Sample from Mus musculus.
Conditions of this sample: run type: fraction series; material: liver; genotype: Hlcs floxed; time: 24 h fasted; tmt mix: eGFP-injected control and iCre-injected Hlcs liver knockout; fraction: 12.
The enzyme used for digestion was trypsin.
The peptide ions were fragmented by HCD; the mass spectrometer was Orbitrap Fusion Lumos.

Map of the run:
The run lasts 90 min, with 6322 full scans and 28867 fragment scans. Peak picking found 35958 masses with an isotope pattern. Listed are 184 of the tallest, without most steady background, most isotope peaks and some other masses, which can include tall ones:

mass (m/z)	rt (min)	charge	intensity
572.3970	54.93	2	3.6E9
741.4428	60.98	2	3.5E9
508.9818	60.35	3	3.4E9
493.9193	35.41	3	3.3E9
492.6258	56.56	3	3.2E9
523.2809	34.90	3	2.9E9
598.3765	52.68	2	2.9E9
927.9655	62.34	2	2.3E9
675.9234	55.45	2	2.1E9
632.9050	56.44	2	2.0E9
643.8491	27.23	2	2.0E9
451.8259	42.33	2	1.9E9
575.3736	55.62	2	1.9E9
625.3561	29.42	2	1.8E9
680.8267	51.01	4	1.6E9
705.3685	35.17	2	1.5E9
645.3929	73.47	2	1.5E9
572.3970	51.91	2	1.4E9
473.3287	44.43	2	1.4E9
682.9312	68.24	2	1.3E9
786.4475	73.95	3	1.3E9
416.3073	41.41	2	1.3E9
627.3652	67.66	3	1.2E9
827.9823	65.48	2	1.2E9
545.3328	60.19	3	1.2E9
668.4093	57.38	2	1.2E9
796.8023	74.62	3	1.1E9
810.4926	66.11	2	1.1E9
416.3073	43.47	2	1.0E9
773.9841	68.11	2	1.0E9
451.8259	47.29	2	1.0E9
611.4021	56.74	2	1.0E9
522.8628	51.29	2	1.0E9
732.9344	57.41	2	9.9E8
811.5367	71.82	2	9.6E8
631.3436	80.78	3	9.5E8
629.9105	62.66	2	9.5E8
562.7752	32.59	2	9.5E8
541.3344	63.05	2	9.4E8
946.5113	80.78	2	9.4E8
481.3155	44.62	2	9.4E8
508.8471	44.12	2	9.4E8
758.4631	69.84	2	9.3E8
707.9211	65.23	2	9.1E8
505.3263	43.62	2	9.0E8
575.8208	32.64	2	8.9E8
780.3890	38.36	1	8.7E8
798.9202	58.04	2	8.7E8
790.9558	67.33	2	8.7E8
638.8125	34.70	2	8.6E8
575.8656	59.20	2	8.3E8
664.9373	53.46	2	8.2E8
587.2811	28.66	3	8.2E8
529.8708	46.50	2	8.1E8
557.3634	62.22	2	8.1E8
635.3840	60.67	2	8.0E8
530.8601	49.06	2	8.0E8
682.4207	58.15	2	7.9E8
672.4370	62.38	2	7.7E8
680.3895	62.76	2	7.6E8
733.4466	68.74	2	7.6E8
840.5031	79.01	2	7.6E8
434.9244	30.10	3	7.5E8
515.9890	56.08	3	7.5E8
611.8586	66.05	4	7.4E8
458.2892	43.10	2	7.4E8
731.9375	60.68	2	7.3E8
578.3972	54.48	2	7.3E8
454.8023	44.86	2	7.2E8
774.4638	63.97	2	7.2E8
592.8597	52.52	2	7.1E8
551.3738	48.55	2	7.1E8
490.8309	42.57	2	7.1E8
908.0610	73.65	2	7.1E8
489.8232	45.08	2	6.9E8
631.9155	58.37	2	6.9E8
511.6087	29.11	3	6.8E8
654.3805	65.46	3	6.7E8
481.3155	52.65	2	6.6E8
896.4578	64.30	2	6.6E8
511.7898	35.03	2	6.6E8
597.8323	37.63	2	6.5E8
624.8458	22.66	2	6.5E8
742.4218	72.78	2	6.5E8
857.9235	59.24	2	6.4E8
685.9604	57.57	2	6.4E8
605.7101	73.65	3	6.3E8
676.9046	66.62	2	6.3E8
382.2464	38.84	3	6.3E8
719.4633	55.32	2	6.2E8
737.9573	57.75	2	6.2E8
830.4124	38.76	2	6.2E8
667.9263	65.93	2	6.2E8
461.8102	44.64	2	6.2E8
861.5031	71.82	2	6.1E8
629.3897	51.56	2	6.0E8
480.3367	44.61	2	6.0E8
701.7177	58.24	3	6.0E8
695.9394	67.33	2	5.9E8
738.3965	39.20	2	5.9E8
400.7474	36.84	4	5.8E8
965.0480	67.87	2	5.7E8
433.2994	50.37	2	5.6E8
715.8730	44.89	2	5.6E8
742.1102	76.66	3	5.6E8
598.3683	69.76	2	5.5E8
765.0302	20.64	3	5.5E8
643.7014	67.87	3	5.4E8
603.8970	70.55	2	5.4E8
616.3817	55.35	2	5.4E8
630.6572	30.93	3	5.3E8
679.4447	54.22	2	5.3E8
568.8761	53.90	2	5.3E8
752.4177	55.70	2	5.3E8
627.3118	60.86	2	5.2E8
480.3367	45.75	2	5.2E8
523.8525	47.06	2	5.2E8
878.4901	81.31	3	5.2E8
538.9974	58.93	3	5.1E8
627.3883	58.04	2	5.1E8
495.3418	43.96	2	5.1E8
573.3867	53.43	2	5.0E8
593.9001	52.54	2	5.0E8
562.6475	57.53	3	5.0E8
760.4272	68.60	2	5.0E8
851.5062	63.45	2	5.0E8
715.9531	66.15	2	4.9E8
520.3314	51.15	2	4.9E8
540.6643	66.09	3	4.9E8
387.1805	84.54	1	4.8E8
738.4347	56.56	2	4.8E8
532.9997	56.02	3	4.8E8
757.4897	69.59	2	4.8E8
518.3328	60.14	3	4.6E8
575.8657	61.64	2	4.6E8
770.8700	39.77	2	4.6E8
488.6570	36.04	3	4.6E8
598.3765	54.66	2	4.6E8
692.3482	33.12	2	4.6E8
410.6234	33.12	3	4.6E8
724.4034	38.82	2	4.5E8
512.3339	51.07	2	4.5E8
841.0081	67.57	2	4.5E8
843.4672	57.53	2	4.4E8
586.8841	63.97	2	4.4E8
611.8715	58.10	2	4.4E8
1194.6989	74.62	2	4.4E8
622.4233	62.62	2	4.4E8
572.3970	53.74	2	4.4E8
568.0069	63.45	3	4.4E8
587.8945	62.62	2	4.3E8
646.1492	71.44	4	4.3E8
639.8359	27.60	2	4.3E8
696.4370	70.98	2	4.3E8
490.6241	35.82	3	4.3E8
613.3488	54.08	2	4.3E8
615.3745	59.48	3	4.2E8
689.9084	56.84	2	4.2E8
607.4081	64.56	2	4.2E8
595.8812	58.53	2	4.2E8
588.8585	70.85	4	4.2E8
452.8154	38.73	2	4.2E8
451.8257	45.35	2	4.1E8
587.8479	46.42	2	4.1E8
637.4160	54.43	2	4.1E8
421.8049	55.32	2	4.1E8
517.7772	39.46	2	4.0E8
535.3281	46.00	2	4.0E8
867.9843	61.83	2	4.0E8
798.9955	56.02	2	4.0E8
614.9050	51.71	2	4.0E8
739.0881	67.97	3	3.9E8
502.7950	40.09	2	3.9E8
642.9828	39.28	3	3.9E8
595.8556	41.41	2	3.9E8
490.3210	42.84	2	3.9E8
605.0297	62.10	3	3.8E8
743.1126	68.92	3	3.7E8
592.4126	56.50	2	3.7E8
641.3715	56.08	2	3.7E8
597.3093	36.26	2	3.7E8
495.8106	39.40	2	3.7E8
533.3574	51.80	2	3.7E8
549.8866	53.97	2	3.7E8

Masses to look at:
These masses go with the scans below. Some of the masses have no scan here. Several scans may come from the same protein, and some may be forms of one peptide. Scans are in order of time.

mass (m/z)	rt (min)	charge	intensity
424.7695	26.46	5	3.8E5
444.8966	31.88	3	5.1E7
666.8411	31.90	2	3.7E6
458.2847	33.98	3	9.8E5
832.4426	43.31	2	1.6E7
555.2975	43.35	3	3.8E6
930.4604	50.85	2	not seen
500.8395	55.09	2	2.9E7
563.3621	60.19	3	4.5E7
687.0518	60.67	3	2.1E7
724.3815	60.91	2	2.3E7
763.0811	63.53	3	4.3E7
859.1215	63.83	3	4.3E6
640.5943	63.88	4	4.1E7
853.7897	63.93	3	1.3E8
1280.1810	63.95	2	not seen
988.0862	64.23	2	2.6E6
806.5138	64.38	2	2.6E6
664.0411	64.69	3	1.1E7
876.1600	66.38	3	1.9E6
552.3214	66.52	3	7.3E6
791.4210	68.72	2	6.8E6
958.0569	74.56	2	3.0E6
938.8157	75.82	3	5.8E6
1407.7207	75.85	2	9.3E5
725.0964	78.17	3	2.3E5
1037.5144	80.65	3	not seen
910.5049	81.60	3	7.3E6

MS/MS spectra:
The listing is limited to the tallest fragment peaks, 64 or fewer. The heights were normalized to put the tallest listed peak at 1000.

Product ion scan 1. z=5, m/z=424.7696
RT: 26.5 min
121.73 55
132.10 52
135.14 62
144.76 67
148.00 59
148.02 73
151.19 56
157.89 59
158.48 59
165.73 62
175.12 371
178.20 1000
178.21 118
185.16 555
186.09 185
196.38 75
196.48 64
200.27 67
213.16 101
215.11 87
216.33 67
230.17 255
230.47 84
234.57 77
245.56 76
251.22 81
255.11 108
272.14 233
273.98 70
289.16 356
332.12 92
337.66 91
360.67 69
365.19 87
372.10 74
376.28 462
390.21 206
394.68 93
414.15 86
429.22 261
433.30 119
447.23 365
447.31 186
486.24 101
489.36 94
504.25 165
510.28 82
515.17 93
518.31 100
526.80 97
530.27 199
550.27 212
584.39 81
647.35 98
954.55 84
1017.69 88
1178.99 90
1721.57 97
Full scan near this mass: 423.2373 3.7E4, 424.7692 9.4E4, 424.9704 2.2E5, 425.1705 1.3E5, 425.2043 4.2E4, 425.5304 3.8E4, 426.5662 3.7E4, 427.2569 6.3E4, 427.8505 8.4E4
Fragment annotation: no ion series assigned
Peptide matches: no confident match

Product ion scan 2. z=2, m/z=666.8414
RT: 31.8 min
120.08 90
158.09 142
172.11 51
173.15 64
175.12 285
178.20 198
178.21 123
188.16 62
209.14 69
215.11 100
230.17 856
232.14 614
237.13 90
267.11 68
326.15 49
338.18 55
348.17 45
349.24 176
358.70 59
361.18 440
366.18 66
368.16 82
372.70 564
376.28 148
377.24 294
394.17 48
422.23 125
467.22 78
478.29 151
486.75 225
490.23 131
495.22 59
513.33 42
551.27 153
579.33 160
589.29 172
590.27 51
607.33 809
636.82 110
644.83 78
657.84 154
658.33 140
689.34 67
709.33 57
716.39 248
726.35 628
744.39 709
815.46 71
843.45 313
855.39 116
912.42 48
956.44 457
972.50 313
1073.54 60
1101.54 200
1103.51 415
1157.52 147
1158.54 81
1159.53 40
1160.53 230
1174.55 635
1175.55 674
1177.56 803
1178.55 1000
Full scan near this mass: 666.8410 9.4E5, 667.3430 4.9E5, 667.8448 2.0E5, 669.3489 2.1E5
Fragment annotation:
175.12: y1
232.14: y2
361.18: y3
490.23: y4
589.29: y5
726.35: y6
855.39: y7
956.44: y8
377.24: b1
478.29: b2
607.33: b3
744.39: b4
372.70: b4(2+)
843.45: b5
422.23: b5(2+)
972.50: b6
486.75: b6(2+)
1101.54: b7
551.27: b7(2+)
158.09: y1-NH3
215.11: y2-NH3
709.33: y6-NH3
349.24: a1
579.33: a3
716.39: a4
815.46: a5
1073.54: a7
657.84: parent-H2O(2+)
658.33: parent-NH3(2+)
209.14: HV-CO internal
237.13: HV internal
267.11: EH internal
348.17: EHV-H2O internal
366.18: EHV internal
368.16: TEH internal
467.22: TEHV internal
495.22: EHVE internal
120.08: imm F
230.17: cleaved tag
Peptide matches:
  [TMT6plex]-FTEHVEEGR, probability 99%

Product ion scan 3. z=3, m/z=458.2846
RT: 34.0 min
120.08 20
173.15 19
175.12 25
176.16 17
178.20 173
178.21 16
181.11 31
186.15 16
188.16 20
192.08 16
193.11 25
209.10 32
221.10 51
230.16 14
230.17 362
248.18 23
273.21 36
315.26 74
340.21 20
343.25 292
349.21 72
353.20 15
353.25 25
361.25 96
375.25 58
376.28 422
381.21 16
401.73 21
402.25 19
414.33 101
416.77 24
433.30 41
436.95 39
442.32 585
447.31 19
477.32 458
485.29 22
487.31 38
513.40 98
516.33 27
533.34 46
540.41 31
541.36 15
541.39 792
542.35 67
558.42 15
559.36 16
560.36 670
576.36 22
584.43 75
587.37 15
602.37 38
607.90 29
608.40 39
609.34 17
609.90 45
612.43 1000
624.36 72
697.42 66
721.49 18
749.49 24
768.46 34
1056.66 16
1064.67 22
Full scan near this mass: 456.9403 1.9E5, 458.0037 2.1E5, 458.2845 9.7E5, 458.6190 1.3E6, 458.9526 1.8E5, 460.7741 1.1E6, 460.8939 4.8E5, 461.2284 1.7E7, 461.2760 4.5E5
Fragment annotation:
376.28: y1
477.32: y2
624.36: y3
381.21: y4(2+)
343.25: b1
442.32: b2
541.39: b3
612.43: b4
749.49: b5
375.25: b5(2+)
230.16: y2-H2O(2+)
560.36: y3-CH4SO
697.42: y4-CH4SO
349.21: y4-CH4SO(2+)
768.46: y5-CH4SO
315.26: a1
414.33: a2
513.40: a3
584.43: a4
721.49: a5
436.95: parent-CH4SO(3+)
181.11: AH-CO internal
209.10: AH internal
230.17: cleaved tag
Peptide matches:
  [TMT6plex]-LVVAHM[Oxidation]TK[TMT6plex], probability 99%

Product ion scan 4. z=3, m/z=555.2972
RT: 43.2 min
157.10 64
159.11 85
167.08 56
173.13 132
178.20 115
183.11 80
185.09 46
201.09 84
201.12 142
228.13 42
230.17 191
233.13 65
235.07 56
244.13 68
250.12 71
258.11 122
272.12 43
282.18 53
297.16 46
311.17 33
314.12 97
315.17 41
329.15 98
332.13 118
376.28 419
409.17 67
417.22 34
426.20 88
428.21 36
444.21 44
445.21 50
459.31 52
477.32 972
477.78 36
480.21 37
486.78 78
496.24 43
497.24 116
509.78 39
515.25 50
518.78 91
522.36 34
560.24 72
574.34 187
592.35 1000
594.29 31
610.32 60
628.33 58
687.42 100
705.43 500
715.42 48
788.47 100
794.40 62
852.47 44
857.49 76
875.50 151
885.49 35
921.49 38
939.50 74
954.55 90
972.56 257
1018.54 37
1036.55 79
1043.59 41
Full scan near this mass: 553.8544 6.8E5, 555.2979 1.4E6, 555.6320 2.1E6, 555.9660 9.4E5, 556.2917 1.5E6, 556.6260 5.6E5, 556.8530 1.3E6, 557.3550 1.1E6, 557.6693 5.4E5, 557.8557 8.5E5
Fragment annotation:
376.28: y1
477.32: y2
592.35: y3
705.43: y4
852.47: y5
939.50: y6
1036.55: y7
518.78: y7(2+)
201.12: b2
628.33: b7
459.31: y2-H2O
574.34: y3-H2O
687.42: y4-H2O
788.47: y5-CH4SO
875.50: y6-CH4SO
921.49: y6-H2O
972.56: y7-CH4SO
1018.54: y7-H2O
486.78: y7-CH4SO(2+)
509.78: y7-H2O(2+)
1043.59: y8-CH4SO
183.11: b2-H2O
282.18: b3-H2O
610.32: b7-H2O
794.40: b9-H2O
173.13: a2
157.10: VG internal
167.08: PS-H2O internal
185.09: PS internal
201.09: AE internal
228.13: VGA internal
235.07: SM[Oxidation] internal
244.13: SVG internal
258.11: GAE internal
272.12: AEA internal
314.12: PSM[Oxidation]-H2O internal
315.17: SVGA internal
329.15: GAEA internal
332.13: PSM[Oxidation] internal
445.21: PSM[Oxidation]I internal
560.24: PSM[Oxidation]ID internal
230.17: cleaved tag
Peptide matches:
  ISVGAEAPSM[Oxidation]IDTK[TMT6plex], probability 99%

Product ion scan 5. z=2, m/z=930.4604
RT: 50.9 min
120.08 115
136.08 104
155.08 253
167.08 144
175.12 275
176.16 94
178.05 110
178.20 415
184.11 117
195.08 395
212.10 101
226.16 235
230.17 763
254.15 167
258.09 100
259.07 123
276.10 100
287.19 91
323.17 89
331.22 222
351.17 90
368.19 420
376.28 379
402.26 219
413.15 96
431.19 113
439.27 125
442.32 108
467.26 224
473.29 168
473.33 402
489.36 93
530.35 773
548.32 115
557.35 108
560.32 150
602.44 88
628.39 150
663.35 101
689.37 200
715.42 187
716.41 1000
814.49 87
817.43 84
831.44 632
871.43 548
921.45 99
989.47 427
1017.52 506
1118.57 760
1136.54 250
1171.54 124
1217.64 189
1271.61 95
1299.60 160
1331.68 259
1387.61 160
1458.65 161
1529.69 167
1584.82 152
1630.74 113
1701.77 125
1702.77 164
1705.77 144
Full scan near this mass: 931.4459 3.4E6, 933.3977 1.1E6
Fragment annotation:
175.12: y1
871.43: y7
1171.54: y10
1387.61: y12
1458.65: y13
1529.69: y14
331.22: b1
402.26: b2
473.29: b3
560.32: b4
689.37: b5
817.43: b6
989.47: b8
1136.54: b9
1299.60: b10
431.19: y4-NH3
1271.61: a10
921.45: parent-H2O(2+)
120.08: imm F
136.08: imm Y
230.17: cleaved tag
Peptide matches:
  [TMT6plex]-TAASEQGDFYITGDR, probability 90%

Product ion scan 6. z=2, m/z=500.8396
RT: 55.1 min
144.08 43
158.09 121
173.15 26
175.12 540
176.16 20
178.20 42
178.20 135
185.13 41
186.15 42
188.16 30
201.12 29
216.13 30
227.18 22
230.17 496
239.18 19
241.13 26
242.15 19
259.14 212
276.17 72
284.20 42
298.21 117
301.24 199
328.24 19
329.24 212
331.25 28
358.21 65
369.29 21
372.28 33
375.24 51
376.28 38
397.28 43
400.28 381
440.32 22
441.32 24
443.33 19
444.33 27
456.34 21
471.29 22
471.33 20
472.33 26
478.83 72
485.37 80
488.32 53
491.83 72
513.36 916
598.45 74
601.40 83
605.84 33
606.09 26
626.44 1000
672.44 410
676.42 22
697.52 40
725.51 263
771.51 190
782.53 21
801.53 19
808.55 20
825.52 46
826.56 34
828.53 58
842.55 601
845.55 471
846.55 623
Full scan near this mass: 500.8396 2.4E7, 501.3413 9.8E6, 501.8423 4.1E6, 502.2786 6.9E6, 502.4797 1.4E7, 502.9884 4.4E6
Fragment annotation:
175.12: y1
276.17: y2
375.24: y3
488.32: y4
601.40: y5
672.44: y6
329.24: b1
400.28: b2
513.36: b3
626.44: b4
725.51: b5
826.56: b6
158.09: y1-NH3
259.14: y2-NH3
358.21: y3-NH3
471.29: y4-NH3
808.55: b6-H2O
301.24: a1
372.28: a2
485.37: a3
598.45: a4
697.52: a5
491.83: parent-H2O(2+)
185.13: AL internal
201.12: VT internal
227.18: LL internal
298.21: ALL internal
397.28: ALLV internal
230.17: cleaved tag
Peptide matches:
  [TMT6plex]-VALLVTR, probability 99%

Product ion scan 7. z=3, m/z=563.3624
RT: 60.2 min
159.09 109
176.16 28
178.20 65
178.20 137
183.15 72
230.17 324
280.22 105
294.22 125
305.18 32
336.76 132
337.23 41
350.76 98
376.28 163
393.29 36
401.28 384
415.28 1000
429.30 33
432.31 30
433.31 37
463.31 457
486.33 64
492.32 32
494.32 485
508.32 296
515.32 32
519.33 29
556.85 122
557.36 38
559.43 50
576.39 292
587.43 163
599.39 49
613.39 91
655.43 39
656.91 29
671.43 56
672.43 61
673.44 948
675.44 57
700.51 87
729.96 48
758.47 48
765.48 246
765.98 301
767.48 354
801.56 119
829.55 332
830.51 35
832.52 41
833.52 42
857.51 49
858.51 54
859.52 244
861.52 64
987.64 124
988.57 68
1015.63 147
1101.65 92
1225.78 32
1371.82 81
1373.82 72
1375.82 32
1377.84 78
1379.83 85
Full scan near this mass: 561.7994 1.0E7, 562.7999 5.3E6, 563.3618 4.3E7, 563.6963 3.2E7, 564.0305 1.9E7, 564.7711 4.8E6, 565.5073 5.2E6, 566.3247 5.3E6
Fragment annotation:
376.28: y1
463.31: y2
576.39: y3
673.44: y4
337.23: y4(2+)
859.52: y5
988.57: y6
1101.65: y7
587.43: b1
294.22: b1(2+)
700.51: b2
350.76: b2(2+)
829.55: b3
415.28: b3(2+)
1015.63: b4
508.32: b4(2+)
556.85: b5(2+)
1225.78: b6
613.39: b6(2+)
656.91: b7(2+)
655.43: y4-H2O
559.43: a1
801.56: a3
987.64: a4
557.36: parent-H2O(3+)
159.09: imm W
230.17: cleaved tag
Peptide matches:
  [TMT6plex]-K[TMT6plex]LEWPLSK[TMT6plex], probability 99%

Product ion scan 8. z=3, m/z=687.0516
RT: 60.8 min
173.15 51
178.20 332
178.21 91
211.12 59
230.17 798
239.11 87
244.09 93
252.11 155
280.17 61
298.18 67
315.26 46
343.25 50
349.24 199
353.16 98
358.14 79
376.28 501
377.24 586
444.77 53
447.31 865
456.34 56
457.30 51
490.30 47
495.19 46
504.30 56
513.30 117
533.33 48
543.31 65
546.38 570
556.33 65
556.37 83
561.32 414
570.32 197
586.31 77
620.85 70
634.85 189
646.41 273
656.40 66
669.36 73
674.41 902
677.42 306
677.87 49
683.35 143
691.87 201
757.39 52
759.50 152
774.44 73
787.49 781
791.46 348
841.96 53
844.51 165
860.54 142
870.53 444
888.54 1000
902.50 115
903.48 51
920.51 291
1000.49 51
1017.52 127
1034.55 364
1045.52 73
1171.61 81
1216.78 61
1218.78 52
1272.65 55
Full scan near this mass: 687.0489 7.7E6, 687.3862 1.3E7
Fragment annotation:
376.28: y1
447.31: y2
546.38: y3
677.42: y4
791.46: y5
920.51: y6
1034.55: y7
1171.61: y8
586.31: y8(2+)
1272.65: y9
841.96: y13(2+)
377.24: b1
561.32: b3
674.41: b4
787.49: b5
888.54: b6
513.30: b7(2+)
570.32: b8(2+)
634.85: b9(2+)
691.87: b10(2+)
757.39: b11(2+)
774.44: y5-NH3
902.50: y6-H2O
903.48: y6-NH3
1017.52: y7-NH3
543.31: b3-H2O
656.40: b4-H2O
870.53: b6-H2O
504.30: b7-H2O(2+)
683.35: b10-NH3(2+)
349.24: a1
533.33: a3
646.41: a4
759.50: a5
860.54: a6
211.12: TH-CO internal
239.11: TH internal
244.09: NE internal
252.11: HN internal
280.17: PSL-H2O internal
298.18: PSL internal
353.16: THN internal
358.14: NEN internal
495.19: HNEN internal
230.17: cleaved tag
Peptide matches:
  [TMT6plex]-FPSLLTHNENMVAK[TMT6plex], probability 99%

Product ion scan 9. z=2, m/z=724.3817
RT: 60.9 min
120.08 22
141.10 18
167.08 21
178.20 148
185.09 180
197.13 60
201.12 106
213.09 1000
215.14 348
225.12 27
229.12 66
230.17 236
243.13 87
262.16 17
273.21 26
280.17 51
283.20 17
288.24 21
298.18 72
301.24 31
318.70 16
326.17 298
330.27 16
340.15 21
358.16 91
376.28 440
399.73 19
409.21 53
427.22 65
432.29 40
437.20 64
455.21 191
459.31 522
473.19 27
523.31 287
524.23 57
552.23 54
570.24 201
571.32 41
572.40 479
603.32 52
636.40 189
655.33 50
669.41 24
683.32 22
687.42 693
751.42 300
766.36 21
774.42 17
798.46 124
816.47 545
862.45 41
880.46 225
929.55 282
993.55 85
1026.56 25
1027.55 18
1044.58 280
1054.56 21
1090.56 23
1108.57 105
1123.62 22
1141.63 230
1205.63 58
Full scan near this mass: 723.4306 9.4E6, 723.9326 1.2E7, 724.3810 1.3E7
Fragment annotation:
376.28: y1
523.31: y2
636.40: y3
751.42: y4
880.46: y5
993.55: y6
1108.57: y7
1205.63: y8
603.32: y8(2+)
243.13: b2
455.21: b4
459.31: y2-CH4SO
572.40: y3-CH4SO
687.42: y4-CH4SO
816.47: y5-CH4SO
862.45: y5-H2O
929.55: y6-CH4SO
1044.58: y7-CH4SO
1090.56: y7-H2O
1141.63: y8-CH4SO
571.32: y8-CH4SO(2+)
225.12: b2-H2O
437.20: b4-H2O
215.14: a2
427.22: a4
326.17: LPD internal
340.15: DLE-H2O internal
358.16: DLE internal
473.19: DLED internal
570.24: PDLED internal
683.32: PDLEDL internal
230.17: cleaved tag
Peptide matches:
  ELPDLEDLM[Oxidation]K[TMT6plex], probability 99%

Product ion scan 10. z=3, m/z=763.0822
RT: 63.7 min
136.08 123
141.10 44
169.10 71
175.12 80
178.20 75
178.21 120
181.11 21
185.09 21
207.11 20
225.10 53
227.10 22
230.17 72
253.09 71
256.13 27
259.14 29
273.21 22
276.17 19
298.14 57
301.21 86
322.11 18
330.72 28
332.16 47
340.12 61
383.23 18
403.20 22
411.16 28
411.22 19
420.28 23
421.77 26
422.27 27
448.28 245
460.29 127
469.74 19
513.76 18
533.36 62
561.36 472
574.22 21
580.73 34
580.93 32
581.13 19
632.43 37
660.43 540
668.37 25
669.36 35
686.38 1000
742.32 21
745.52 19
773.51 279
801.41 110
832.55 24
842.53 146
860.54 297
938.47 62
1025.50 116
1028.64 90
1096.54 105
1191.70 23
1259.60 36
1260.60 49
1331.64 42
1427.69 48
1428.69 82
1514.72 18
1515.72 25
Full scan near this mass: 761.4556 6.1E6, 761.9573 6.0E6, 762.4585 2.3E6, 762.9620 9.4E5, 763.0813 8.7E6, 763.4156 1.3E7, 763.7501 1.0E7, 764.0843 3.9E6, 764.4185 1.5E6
Fragment annotation:
175.12: y1
276.17: y2
460.29: y4
686.38: y6
801.41: y7
938.47: y8
469.74: y8(2+)
1025.50: y9
1096.54: y10
1259.60: y11
1427.69: y13
1514.72: y14
301.21: b1
448.28: b2
561.36: b3
660.43: b4
773.51: b5
860.54: b6
1028.64: b8
1191.70: b9
259.14: y2-NH3
668.37: y6-H2O
669.36: y6-NH3
842.53: b6-H2O
273.21: a1
420.28: a2
533.36: a3
632.43: a4
745.52: a5
832.55: a6
141.10: PA-CO internal
169.10: PA internal
185.09: SP internal
225.10: SH internal
227.10: PE internal
253.09: HD internal
256.13: SPA internal
298.14: PEA internal
322.11: SHD-H2O internal
332.16: PAY internal
340.12: SHD internal
403.20: PAYA internal
411.16: ASHD internal
411.22: PEAL internal
136.08: imm Y
230.17: cleaved tag
1260.60: y11 M+1
1428.69: y13 M+1
1515.72: y14 M+1
Peptide matches:
  [TMT6plex]-AFIVLSPAYASHDPEALTR, probability 99%

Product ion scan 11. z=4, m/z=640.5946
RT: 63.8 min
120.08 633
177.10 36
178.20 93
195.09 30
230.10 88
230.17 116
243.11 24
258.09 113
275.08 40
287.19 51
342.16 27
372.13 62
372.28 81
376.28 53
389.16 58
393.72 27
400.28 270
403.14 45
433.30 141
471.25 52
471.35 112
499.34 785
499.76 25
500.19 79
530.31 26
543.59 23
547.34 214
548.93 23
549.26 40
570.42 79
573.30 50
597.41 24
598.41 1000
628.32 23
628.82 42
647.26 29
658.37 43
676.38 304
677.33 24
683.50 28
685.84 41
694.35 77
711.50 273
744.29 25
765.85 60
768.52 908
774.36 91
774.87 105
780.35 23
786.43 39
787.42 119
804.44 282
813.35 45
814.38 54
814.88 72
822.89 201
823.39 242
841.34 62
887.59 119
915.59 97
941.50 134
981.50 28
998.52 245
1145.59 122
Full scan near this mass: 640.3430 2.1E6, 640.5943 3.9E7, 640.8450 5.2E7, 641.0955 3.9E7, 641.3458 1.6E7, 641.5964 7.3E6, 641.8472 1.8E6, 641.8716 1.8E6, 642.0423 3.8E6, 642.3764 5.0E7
Fragment annotation:
376.28: y1
433.30: y2
547.34: y3
676.38: y4
804.44: y5
941.50: y6
471.25: y6(2+)
998.52: y7
499.76: y7(2+)
1145.59: y8
573.30: y8(2+)
694.35: y10(2+)
774.36: y11(2+)
822.89: y12(2+)
548.93: y12(3+)
287.19: b1
400.28: b2
499.34: b3
598.41: b4
711.50: b5
768.52: b6
915.59: b7
530.31: y3-NH3
658.37: y4-H2O
786.43: y5-H2O
787.42: y5-NH3
393.72: y5-H2O(2+)
628.32: y9-H2O(2+)
628.82: y9-NH3(2+)
685.84: y10-NH3(2+)
765.85: y11-NH3(2+)
814.38: y12-NH3(2+)
372.28: a2
471.35: a3
570.42: a4
683.50: a5
887.59: a7
195.09: GH internal
230.10: PC[Carbamidomethyl]-CO internal
243.11: NQ internal
258.09: PC[Carbamidomethyl] internal
275.08: C[Carbamidomethyl]N internal
342.16: FGH internal
372.13: PC[Carbamidomethyl]N internal
403.14: C[Carbamidomethyl]NQ internal
500.19: PC[Carbamidomethyl]NQ internal
647.26: PC[Carbamidomethyl]NQF internal
120.08: imm F
230.17: cleaved tag
549.26: y12(3+) M+1
774.87: y11(2+) M+1
814.88: y12-NH3(2+) M+1
823.39: y12(2+) M+1
Peptide matches:
  [TMT6plex]-GLVVLGFPC[Carbamidomethyl]NQFGHQENGK[TMT6plex], probability 99%

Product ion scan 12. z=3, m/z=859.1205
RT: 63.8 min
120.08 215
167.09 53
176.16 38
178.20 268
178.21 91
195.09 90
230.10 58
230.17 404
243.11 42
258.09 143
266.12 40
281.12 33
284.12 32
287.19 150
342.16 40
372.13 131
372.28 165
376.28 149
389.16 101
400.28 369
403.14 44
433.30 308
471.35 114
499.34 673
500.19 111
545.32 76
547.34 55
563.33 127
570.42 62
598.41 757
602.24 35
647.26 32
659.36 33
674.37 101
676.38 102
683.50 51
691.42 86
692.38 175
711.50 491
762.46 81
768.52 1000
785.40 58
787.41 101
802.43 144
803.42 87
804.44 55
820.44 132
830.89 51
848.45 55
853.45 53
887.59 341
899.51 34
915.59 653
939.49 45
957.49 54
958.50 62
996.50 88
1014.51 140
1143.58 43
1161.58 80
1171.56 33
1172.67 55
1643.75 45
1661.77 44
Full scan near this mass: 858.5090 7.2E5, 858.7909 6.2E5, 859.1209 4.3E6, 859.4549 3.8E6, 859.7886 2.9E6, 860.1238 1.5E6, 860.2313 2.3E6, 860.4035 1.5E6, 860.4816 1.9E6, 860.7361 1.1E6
Fragment annotation: no ion series assigned
Peptide matches: no peptide assigned

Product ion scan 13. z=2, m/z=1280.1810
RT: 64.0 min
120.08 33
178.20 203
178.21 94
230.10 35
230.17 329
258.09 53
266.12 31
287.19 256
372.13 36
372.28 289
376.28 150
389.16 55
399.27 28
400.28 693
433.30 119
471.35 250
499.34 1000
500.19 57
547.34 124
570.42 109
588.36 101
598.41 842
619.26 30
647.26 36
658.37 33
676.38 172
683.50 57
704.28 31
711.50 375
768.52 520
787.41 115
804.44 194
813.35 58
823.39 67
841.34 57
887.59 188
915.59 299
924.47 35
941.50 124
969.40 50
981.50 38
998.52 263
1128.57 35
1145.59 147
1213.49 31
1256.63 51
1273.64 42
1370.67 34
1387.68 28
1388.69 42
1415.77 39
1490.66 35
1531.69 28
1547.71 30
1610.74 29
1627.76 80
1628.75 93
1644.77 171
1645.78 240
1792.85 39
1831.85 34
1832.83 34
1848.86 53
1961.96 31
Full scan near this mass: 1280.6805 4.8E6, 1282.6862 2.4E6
The same neutral mass as scan 11, at another charge and at about the same time. Recurring here: scan 11's y1, y2, y3, y4, y5, y6, y7 and y8.
Fragment annotation:
376.28: y1
433.30: y2
547.34: y3
676.38: y4
804.44: y5
941.50: y6
998.52: y7
1145.59: y8
1273.64: y9
1387.68: y10
1547.71: y11
1644.77: y12
1848.86: y14
1961.96: y15
287.19: b1
400.28: b2
499.34: b3
598.41: b4
711.50: b5
768.52: b6
915.59: b7
658.37: y4-H2O
787.41: y5-NH3
924.47: y6-NH3
1128.57: y8-NH3
1256.63: y9-NH3
1370.67: y10-NH3
1627.76: y12-NH3
1831.85: y14-NH3
372.28: a2
471.35: a3
570.42: a4
683.50: a5
887.59: a7
230.10: PC[Carbamidomethyl]-CO internal
258.09: PC[Carbamidomethyl] internal
266.12: HQ internal
372.13: PC[Carbamidomethyl]N internal
500.19: PC[Carbamidomethyl]NQ internal
647.26: PC[Carbamidomethyl]NQF internal
704.28: PC[Carbamidomethyl]NQFG internal
120.08: imm F
230.17: cleaved tag
1388.69: y10 M+1
1628.75: y12-NH3 M+1
1645.78: y12 M+1
Peptide matches:
  [TMT6plex]-GLVVLGFPC[Carbamidomethyl]NQFGHQENGK[TMT6plex], probability 99%

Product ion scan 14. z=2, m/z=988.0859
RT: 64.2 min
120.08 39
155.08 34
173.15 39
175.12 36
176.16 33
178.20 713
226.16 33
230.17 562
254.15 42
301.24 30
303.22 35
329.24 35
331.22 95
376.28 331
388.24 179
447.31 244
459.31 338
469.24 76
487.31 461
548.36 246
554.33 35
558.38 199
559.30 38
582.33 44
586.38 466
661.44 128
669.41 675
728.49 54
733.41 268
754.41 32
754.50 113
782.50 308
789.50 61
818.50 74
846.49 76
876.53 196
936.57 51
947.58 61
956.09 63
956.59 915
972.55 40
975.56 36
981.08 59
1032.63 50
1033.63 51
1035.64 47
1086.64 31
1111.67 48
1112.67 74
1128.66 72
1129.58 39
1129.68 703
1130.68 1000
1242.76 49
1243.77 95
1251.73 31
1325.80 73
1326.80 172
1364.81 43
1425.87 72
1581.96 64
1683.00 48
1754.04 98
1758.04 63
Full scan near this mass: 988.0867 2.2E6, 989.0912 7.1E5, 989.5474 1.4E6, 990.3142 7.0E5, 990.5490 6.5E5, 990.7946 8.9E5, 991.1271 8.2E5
Fragment annotation:
376.28: y1
447.31: y2
548.36: y3
661.44: y4
789.50: y5
876.53: y6
1032.63: y8
1129.68: y9
1242.76: y10
331.22: b1
388.24: b2
487.31: b3
586.38: b4
733.41: b5
846.49: b6
1111.67: y9-H2O
1325.80: y11-CH4SO
669.41: b5-CH4SO
782.50: b6-CH4SO
936.57: b8-CH4SO
1035.64: b9-CH4SO
303.22: a1
459.31: a3
558.38: a4
818.50: a6
956.09: parent-CH4SO(2+)
254.15: PGV internal
469.24: PGVSQ internal
582.33: PGVSQL internal
230.17: cleaved tag
1033.63: y8 M+1
Peptide matches:
  [TMT6plex]-TGVVM[Oxidation]IPGVSQLTAK[TMT6plex], probability 99%

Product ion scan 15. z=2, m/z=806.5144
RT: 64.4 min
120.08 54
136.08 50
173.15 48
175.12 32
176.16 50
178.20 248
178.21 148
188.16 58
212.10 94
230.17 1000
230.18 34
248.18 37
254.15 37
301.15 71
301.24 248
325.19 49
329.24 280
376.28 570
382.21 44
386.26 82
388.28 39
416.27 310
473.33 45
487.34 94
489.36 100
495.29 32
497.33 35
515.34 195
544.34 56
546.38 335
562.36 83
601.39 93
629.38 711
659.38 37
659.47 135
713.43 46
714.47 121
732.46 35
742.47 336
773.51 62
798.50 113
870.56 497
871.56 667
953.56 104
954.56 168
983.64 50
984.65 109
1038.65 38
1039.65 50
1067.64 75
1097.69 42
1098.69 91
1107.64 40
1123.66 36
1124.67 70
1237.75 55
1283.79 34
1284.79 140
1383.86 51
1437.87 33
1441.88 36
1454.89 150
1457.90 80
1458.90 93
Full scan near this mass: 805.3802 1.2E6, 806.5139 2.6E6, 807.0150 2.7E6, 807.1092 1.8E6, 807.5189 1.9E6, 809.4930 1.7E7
Fragment annotation:
376.28: y1
489.36: y2
546.38: y3
659.47: y4
773.51: y5
870.56: y6
983.64: y7
1097.69: y8
1283.79: y10
329.24: b1
416.27: b2
515.34: b3
629.38: b4
742.47: b5
953.56: b7
1123.66: b9
497.33: b3-H2O
301.24: a1
388.28: a2
487.34: a3
601.39: a4
714.47: a5
212.10: PN internal
301.15: SVN internal
325.19: NLP internal
382.21: PNIG internal
495.29: PNIGI internal
230.17: cleaved tag
Peptide matches:
  [TMT6plex]-VSVNLPNIGIK[TMT6plex], probability 99%

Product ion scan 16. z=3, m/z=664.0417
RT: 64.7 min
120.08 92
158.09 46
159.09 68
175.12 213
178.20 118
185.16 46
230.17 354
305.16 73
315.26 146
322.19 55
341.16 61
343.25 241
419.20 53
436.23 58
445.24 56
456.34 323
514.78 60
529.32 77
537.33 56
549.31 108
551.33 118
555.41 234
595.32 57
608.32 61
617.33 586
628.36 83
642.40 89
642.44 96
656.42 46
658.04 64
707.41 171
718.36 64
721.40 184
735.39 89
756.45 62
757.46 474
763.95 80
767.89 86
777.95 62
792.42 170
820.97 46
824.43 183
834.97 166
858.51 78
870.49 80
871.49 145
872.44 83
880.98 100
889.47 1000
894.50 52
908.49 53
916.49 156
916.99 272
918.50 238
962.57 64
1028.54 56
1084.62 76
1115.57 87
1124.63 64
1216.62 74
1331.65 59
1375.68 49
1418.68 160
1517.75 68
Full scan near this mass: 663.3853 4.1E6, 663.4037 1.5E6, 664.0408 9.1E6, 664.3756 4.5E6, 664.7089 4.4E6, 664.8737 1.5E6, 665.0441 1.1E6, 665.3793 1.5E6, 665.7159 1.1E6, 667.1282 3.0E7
Fragment annotation:
175.12: y1
322.19: y2
436.23: y3
549.31: y4
735.39: y5
792.42: y6
889.47: y7
445.24: y7(2+)
617.33: y10(2+)
718.36: y12(2+)
767.89: y13(2+)
824.43: y14(2+)
343.25: b1
456.34: b2
555.41: b3
642.44: b4
757.46: b5
858.51: b6
551.33: b8(2+)
628.36: b10(2+)
721.40: b11(2+)
777.95: b12(2+)
834.97: b13(2+)
158.09: y1-NH3
305.16: y2-NH3
419.20: y3-NH3
872.44: y7-NH3
1028.54: y8-NH3
514.78: y8-NH3(2+)
1115.57: y9-NH3
1216.62: y10-NH3
608.32: y10-H2O(2+)
1331.65: y11-NH3
1418.68: y12-NH3
1517.75: y13-NH3
1084.62: b8-NH3
315.26: a1
658.04: parent-H2O(3+)
341.16: PGW internal
120.08: imm F
159.09: imm W
230.17: cleaved tag
Peptide matches:
  [TMT6plex]-LLVSDTSRPGWINFR, probability 99%

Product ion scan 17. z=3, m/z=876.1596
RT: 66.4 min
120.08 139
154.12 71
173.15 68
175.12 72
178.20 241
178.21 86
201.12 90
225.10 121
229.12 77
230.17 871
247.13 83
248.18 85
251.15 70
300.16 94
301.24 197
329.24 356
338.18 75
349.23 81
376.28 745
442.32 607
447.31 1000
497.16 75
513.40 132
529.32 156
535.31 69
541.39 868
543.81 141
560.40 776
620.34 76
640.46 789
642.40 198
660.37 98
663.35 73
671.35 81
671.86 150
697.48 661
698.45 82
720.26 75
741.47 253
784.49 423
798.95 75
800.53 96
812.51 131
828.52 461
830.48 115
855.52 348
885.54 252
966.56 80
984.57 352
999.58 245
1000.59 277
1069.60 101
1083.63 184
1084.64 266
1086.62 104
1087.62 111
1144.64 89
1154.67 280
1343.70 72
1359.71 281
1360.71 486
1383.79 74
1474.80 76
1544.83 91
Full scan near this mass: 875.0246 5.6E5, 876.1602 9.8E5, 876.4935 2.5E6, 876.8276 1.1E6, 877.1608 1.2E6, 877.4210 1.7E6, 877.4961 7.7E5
Fragment annotation:
376.28: y1
447.31: y2
560.40: y3
349.23: y4(2+)
784.49: y5
855.52: y6
984.57: y7
1083.63: y8
1154.67: y9
329.24: b1
442.32: b2
541.39: b3
640.46: b4
697.48: b5
828.52: b6
885.54: b7
999.58: b8
1086.62: b9
1359.71: b12
966.56: y7-H2O
301.24: a1
513.40: a3
800.53: a6
201.12: DI-CO internal
225.10: SH internal
229.12: DI internal
251.15: HL internal
300.16: DIA internal
338.18: SHL internal
230.17: cleaved tag
1000.59: b8 M+1
1087.62: b9 M+1
Peptide matches:
  [TMT6plex]-VLVVGMGNSGTDIAVEASHLAK[TMT6plex], probability 99%

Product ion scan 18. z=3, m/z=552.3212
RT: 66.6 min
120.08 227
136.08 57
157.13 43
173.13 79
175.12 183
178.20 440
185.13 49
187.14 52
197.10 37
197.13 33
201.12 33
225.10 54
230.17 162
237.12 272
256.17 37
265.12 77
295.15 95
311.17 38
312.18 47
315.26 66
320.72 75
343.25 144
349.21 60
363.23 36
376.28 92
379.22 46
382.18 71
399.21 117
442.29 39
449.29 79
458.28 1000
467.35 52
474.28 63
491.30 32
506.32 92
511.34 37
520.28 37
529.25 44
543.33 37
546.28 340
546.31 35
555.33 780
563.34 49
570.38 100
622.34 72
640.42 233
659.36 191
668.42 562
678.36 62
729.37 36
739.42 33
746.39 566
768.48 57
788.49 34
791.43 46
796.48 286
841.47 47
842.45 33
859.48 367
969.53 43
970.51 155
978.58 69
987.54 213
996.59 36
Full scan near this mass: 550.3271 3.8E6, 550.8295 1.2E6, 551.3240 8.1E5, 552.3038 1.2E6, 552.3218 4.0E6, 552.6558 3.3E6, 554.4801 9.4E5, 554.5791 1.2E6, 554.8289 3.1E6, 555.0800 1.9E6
Fragment annotation:
175.12: y1
312.18: y2
399.21: y3
546.28: y4
659.36: y5
746.39: y6
859.48: y7
987.54: y8
343.25: b1
458.28: b2
555.33: b3
668.42: b4
796.48: b5
996.59: b7
295.15: y2-NH3
382.18: y3-NH3
529.25: y4-NH3
729.37: y6-NH3
841.47: y7-H2O
842.45: y7-NH3
969.53: y8-H2O
970.51: y8-NH3
978.58: b7-H2O
315.26: a1
640.42: a4
768.48: a5
173.13: LS-CO internal
197.10: SH-CO internal
201.12: LS internal
225.10: SH internal
120.08: imm F
230.17: cleaved tag
Peptide matches:
  [TMT6plex]-LDPIQLSIFSHR, probability 99%

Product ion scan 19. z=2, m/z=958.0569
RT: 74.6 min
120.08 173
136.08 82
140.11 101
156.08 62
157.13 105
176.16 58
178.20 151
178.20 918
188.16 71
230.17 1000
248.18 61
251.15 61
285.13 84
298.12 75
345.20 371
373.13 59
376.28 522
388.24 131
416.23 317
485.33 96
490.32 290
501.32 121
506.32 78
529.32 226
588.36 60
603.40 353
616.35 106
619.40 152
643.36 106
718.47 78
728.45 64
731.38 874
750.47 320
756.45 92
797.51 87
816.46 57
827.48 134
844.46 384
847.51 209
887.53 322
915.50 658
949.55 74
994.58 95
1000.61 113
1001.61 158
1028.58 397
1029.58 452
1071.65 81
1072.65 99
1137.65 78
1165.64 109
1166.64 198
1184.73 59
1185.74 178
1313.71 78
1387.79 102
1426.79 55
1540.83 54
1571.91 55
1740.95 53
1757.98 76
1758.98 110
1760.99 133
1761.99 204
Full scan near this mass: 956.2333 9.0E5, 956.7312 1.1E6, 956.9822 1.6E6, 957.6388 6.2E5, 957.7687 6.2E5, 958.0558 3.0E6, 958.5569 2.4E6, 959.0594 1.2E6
Fragment annotation:
376.28: y1
490.32: y2
603.40: y3
750.47: y4
887.53: y5
1000.61: y6
1071.65: y7
1184.73: y8
345.20: b1
416.23: b2
529.32: b3
616.35: b4
731.38: b5
844.46: b6
915.50: b7
1028.58: b8
1165.64: b9
388.24: a2
501.32: a3
588.36: a4
816.46: a6
1137.65: a9
251.15: LH internal
285.13: HF internal
120.08: imm F
230.17: cleaved tag
1029.58: b8 M+1
1072.65: y7 M+1
Peptide matches:
  [TMT6plex]-DALSDLALHFLNK[TMT6plex], probability 99%

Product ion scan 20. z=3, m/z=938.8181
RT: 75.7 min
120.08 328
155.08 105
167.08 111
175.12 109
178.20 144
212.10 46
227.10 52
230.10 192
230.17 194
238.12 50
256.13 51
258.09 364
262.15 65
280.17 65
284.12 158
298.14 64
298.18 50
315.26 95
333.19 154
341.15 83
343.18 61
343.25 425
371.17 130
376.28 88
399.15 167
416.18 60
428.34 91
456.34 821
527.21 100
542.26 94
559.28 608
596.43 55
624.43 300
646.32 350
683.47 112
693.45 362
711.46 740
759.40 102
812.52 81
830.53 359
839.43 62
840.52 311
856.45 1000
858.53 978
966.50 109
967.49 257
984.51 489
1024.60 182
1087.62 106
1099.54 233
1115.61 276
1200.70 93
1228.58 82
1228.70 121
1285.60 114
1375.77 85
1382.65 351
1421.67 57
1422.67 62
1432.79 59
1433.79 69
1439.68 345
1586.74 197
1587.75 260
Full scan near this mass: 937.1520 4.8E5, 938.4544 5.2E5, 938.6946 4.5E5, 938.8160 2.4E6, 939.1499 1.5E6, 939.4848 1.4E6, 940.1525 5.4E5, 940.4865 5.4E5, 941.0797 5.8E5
Fragment annotation:
175.12: y1
262.15: y2
333.19: y3
559.28: y5
646.32: y6
759.40: y7
856.45: y8
984.51: y9
1099.54: y10
1228.58: y11
1285.60: y12
1382.65: y13
1439.68: y14
1586.74: y15
343.25: b1
456.34: b2
624.43: b4
711.46: b5
858.53: b6
1115.61: b8
1228.70: b9
1375.77: b10
1432.79: b11
542.26: y5-NH3
839.43: y8-NH3
966.50: y9-H2O
967.49: y9-NH3
1421.67: y14-H2O
693.45: b5-H2O
840.52: b6-H2O
315.26: a1
428.34: a2
596.43: a4
683.47: a5
830.53: a6
1087.62: a8
1200.70: a9
155.08: GP internal
212.10: GPG internal
227.10: PE internal
230.10: PC[Carbamidomethyl]-CO internal
238.12: PAS-H2O internal
256.13: PAS internal
258.09: PC[Carbamidomethyl] internal
280.17: PLS-H2O internal
284.12: PGE internal
298.14: PEA internal
298.18: PLS internal
341.15: DQP internal
371.17: PC[Carbamidomethyl]I internal
399.15: PGED internal
527.21: PGEDQ internal
120.08: imm F
230.17: cleaved tag
1422.67: y14-H2O M+1
1433.79: b11 M+1
1587.75: y15 M+1
Peptide matches:
  [TMT6plex]-LLPASFPC[Carbamidomethyl]IFGPGEDQPLSPEASR, probability 99%

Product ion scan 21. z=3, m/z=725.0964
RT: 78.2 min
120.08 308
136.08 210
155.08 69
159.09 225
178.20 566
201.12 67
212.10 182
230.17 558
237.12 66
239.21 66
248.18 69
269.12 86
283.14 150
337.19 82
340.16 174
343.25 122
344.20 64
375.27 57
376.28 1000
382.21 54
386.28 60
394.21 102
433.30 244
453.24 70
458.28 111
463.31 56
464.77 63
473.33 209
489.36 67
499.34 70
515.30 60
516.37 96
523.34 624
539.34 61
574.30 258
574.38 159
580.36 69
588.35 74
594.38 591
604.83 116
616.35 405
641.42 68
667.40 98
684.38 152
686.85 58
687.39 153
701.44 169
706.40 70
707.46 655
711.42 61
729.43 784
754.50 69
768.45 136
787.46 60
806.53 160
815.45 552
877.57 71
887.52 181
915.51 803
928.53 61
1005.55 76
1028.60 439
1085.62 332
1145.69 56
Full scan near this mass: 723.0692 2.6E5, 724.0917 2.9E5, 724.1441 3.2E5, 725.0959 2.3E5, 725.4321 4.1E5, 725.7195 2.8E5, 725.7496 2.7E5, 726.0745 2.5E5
Fragment annotation:
376.28: y1
523.34: y2
594.38: y3
707.46: y4
806.53: y5
877.57: y6
1145.69: y9
343.25: b1
458.28: b2
515.30: b3
616.35: b4
729.43: b5
915.51: b6
1028.60: b7
1085.62: b8
711.42: b5-H2O
588.35: a4
701.44: a5
887.52: a6
155.08: GP internal
212.10: PN internal
269.12: GPN internal
283.14: PNA internal
340.16: GPNA internal
382.21: LGPN internal
120.08: imm F
159.09: imm W
230.17: cleaved tag
Peptide matches:
  [TMT6plex]-LDGTIWLGPNAVLAFK[TMT6plex], probability 99%

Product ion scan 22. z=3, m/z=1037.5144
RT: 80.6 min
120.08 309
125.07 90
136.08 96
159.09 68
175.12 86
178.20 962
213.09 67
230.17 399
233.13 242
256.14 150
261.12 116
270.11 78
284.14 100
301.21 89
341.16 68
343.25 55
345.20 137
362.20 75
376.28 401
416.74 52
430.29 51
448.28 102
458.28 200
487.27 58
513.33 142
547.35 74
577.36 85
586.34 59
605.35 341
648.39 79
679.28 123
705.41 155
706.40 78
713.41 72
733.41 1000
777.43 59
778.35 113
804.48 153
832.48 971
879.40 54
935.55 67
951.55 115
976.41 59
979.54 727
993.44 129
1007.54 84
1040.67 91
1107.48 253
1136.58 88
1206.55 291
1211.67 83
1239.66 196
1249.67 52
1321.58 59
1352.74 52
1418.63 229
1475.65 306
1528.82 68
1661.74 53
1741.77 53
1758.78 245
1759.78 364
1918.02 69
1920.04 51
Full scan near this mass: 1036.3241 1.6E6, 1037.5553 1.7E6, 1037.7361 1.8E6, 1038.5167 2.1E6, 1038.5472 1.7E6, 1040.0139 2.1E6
Fragment annotation:
175.12: y1
679.28: y5
778.35: y6
879.40: y7
993.44: y8
1107.48: y9
1206.55: y10
1321.58: y11
1418.63: y12
1475.65: y13
1661.74: y14
1758.78: y15
345.20: b1
458.28: b2
605.35: b3
733.41: b4
832.48: b5
979.54: b6
1239.66: b8
1352.74: b9
976.41: y8-NH3
1741.77: y15-NH3
430.29: a2
577.36: a3
705.41: a4
804.48: a5
951.55: a6
1211.67: a8
213.09: PD internal
233.13: PY-CO internal
256.14: PW-CO internal
261.12: PY internal
270.11: GPD internal
284.14: PW internal
341.16: PWG internal
120.08: imm F
136.08: imm Y
159.09: imm W
230.17: cleaved tag
1759.78: y15 M+1
Peptide matches:
  [TMT6plex]-DLFQVFPYIPWGPDVNNTVC[Carbamidomethyl]TNER, probability 99%

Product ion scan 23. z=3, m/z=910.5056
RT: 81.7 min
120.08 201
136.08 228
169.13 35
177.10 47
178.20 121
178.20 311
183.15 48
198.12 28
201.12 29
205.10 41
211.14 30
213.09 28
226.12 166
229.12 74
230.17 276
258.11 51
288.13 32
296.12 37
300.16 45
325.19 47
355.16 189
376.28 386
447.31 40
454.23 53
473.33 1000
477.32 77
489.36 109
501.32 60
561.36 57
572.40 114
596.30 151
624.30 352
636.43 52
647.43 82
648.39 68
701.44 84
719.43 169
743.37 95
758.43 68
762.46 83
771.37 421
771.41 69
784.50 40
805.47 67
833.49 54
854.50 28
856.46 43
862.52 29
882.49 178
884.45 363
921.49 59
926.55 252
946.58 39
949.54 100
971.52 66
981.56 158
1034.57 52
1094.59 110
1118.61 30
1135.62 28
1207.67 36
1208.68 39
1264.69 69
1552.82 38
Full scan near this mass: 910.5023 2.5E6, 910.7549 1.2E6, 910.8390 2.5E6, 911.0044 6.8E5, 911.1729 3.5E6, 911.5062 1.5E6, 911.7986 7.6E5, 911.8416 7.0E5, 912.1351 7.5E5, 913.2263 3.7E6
Fragment annotation:
376.28: y1
447.31: y2
561.36: y3
862.52: y6
1094.59: y17(2+)
758.43: b5
921.49: b6
1034.57: b7
1135.62: b8
136.08: imm Y
230.17: cleaved tag
Peptide matches:
  [TMT6plex]-ALQTDYITYIDDLLTSINAK[TMT6plex], probability 85%

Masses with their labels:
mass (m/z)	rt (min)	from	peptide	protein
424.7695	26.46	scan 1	unassigned	-
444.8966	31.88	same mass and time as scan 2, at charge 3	[TMT6plex]-FTEHVEEGR	Fmo1
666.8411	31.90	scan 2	[TMT6plex]-FTEHVEEGR	Fmo1
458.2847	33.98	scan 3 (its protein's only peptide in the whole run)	[TMT6plex]-LVVAHM[Oxidation]TK[TMT6plex]	Cept1 (rests on one peptide)
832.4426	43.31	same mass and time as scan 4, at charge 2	ISVGAEAPSM[Oxidation]IDTK[TMT6plex]	Oplah
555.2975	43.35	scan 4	ISVGAEAPSM[Oxidation]IDTK[TMT6plex]	Oplah
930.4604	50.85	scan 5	[TMT6plex]-TAASEQGDFYITGDR	Acsm5
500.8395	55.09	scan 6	[TMT6plex]-VALLVTR	Oplah
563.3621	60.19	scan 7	[TMT6plex]-K[TMT6plex]LEWPLSK[TMT6plex]	Glod4
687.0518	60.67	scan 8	[TMT6plex]-FPSLLTHNENMVAK[TMT6plex]	Rpl10a
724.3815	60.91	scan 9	ELPDLEDLM[Oxidation]K[TMT6plex]	Glod4
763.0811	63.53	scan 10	[TMT6plex]-AFIVLSPAYASHDPEALTR	Acsm5
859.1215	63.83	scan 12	unassigned	-
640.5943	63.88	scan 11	[TMT6plex]-GLVVLGFPC[Carbamidomethyl]NQFGHQENGK[TMT6plex]	Gpx1
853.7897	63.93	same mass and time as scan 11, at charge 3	[TMT6plex]-GLVVLGFPC[Carbamidomethyl]NQFGHQENGK[TMT6plex]	Gpx1
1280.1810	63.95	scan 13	[TMT6plex]-GLVVLGFPC[Carbamidomethyl]NQFGHQENGK[TMT6plex]	Gpx1
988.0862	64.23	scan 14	[TMT6plex]-TGVVM[Oxidation]IPGVSQLTAK[TMT6plex]	Acsm5
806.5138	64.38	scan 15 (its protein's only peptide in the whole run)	[TMT6plex]-VSVNLPNIGIK[TMT6plex]	Mvk (rests on one peptide)
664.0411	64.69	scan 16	[TMT6plex]-LLVSDTSRPGWINFR	Acsm5
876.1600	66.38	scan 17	[TMT6plex]-VLVVGMGNSGTDIAVEASHLAK[TMT6plex]	Fmo1
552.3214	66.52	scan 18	[TMT6plex]-LDPIQLSIFSHR	Oplah
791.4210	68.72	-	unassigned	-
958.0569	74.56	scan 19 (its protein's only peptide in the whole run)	[TMT6plex]-DALSDLALHFLNK[TMT6plex]	Cct4 (rests on one peptide)
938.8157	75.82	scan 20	[TMT6plex]-LLPASFPC[Carbamidomethyl]IFGPGEDQPLSPEASR	Oplah
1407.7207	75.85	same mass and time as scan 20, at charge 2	[TMT6plex]-LLPASFPC[Carbamidomethyl]IFGPGEDQPLSPEASR	Oplah
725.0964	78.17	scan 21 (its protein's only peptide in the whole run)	[TMT6plex]-LDGTIWLGPNAVLAFK[TMT6plex]	L2hgdh (rests on one peptide)
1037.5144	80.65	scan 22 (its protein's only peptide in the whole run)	[TMT6plex]-DLFQVFPYIPWGPDVNNTVC[Carbamidomethyl]TNER	Rhot1 (rests on one peptide)
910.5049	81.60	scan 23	[TMT6plex]-ALQTDYITYIDDLLTSINAK[TMT6plex]	Fmo1

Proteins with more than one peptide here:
- Scans 2, 17 and 23: 3 peptides of Flavin-containing monooxygenase 1 (Fmo1, P50285). These scans cover residues 43-51, 187-208 and 427-446 of its 532 residues.
- Scans 4, 6, 18 and 20: 4 peptides of 5-oxoprolinase (Oplah, Q8K010). These scans cover residues 96-102, 401-424 and 719-744 of its 1288 residues.
- Scans 5, 10, 14 and 16: 4 peptides of Acyl-coenzyme A synthetase ACSM5, mitochondrial (Acsm5, Q8BGA8). These scans cover residues 137-151, 189-203, 441-455 and 515-533 of its 578 residues.
- Scans 7 and 9: 2 peptides of Glyoxalase domain-containing protein 4 (Glod4, Q9CPV4). These scans cover residues 102-109 and 210-219 of its 298 residues.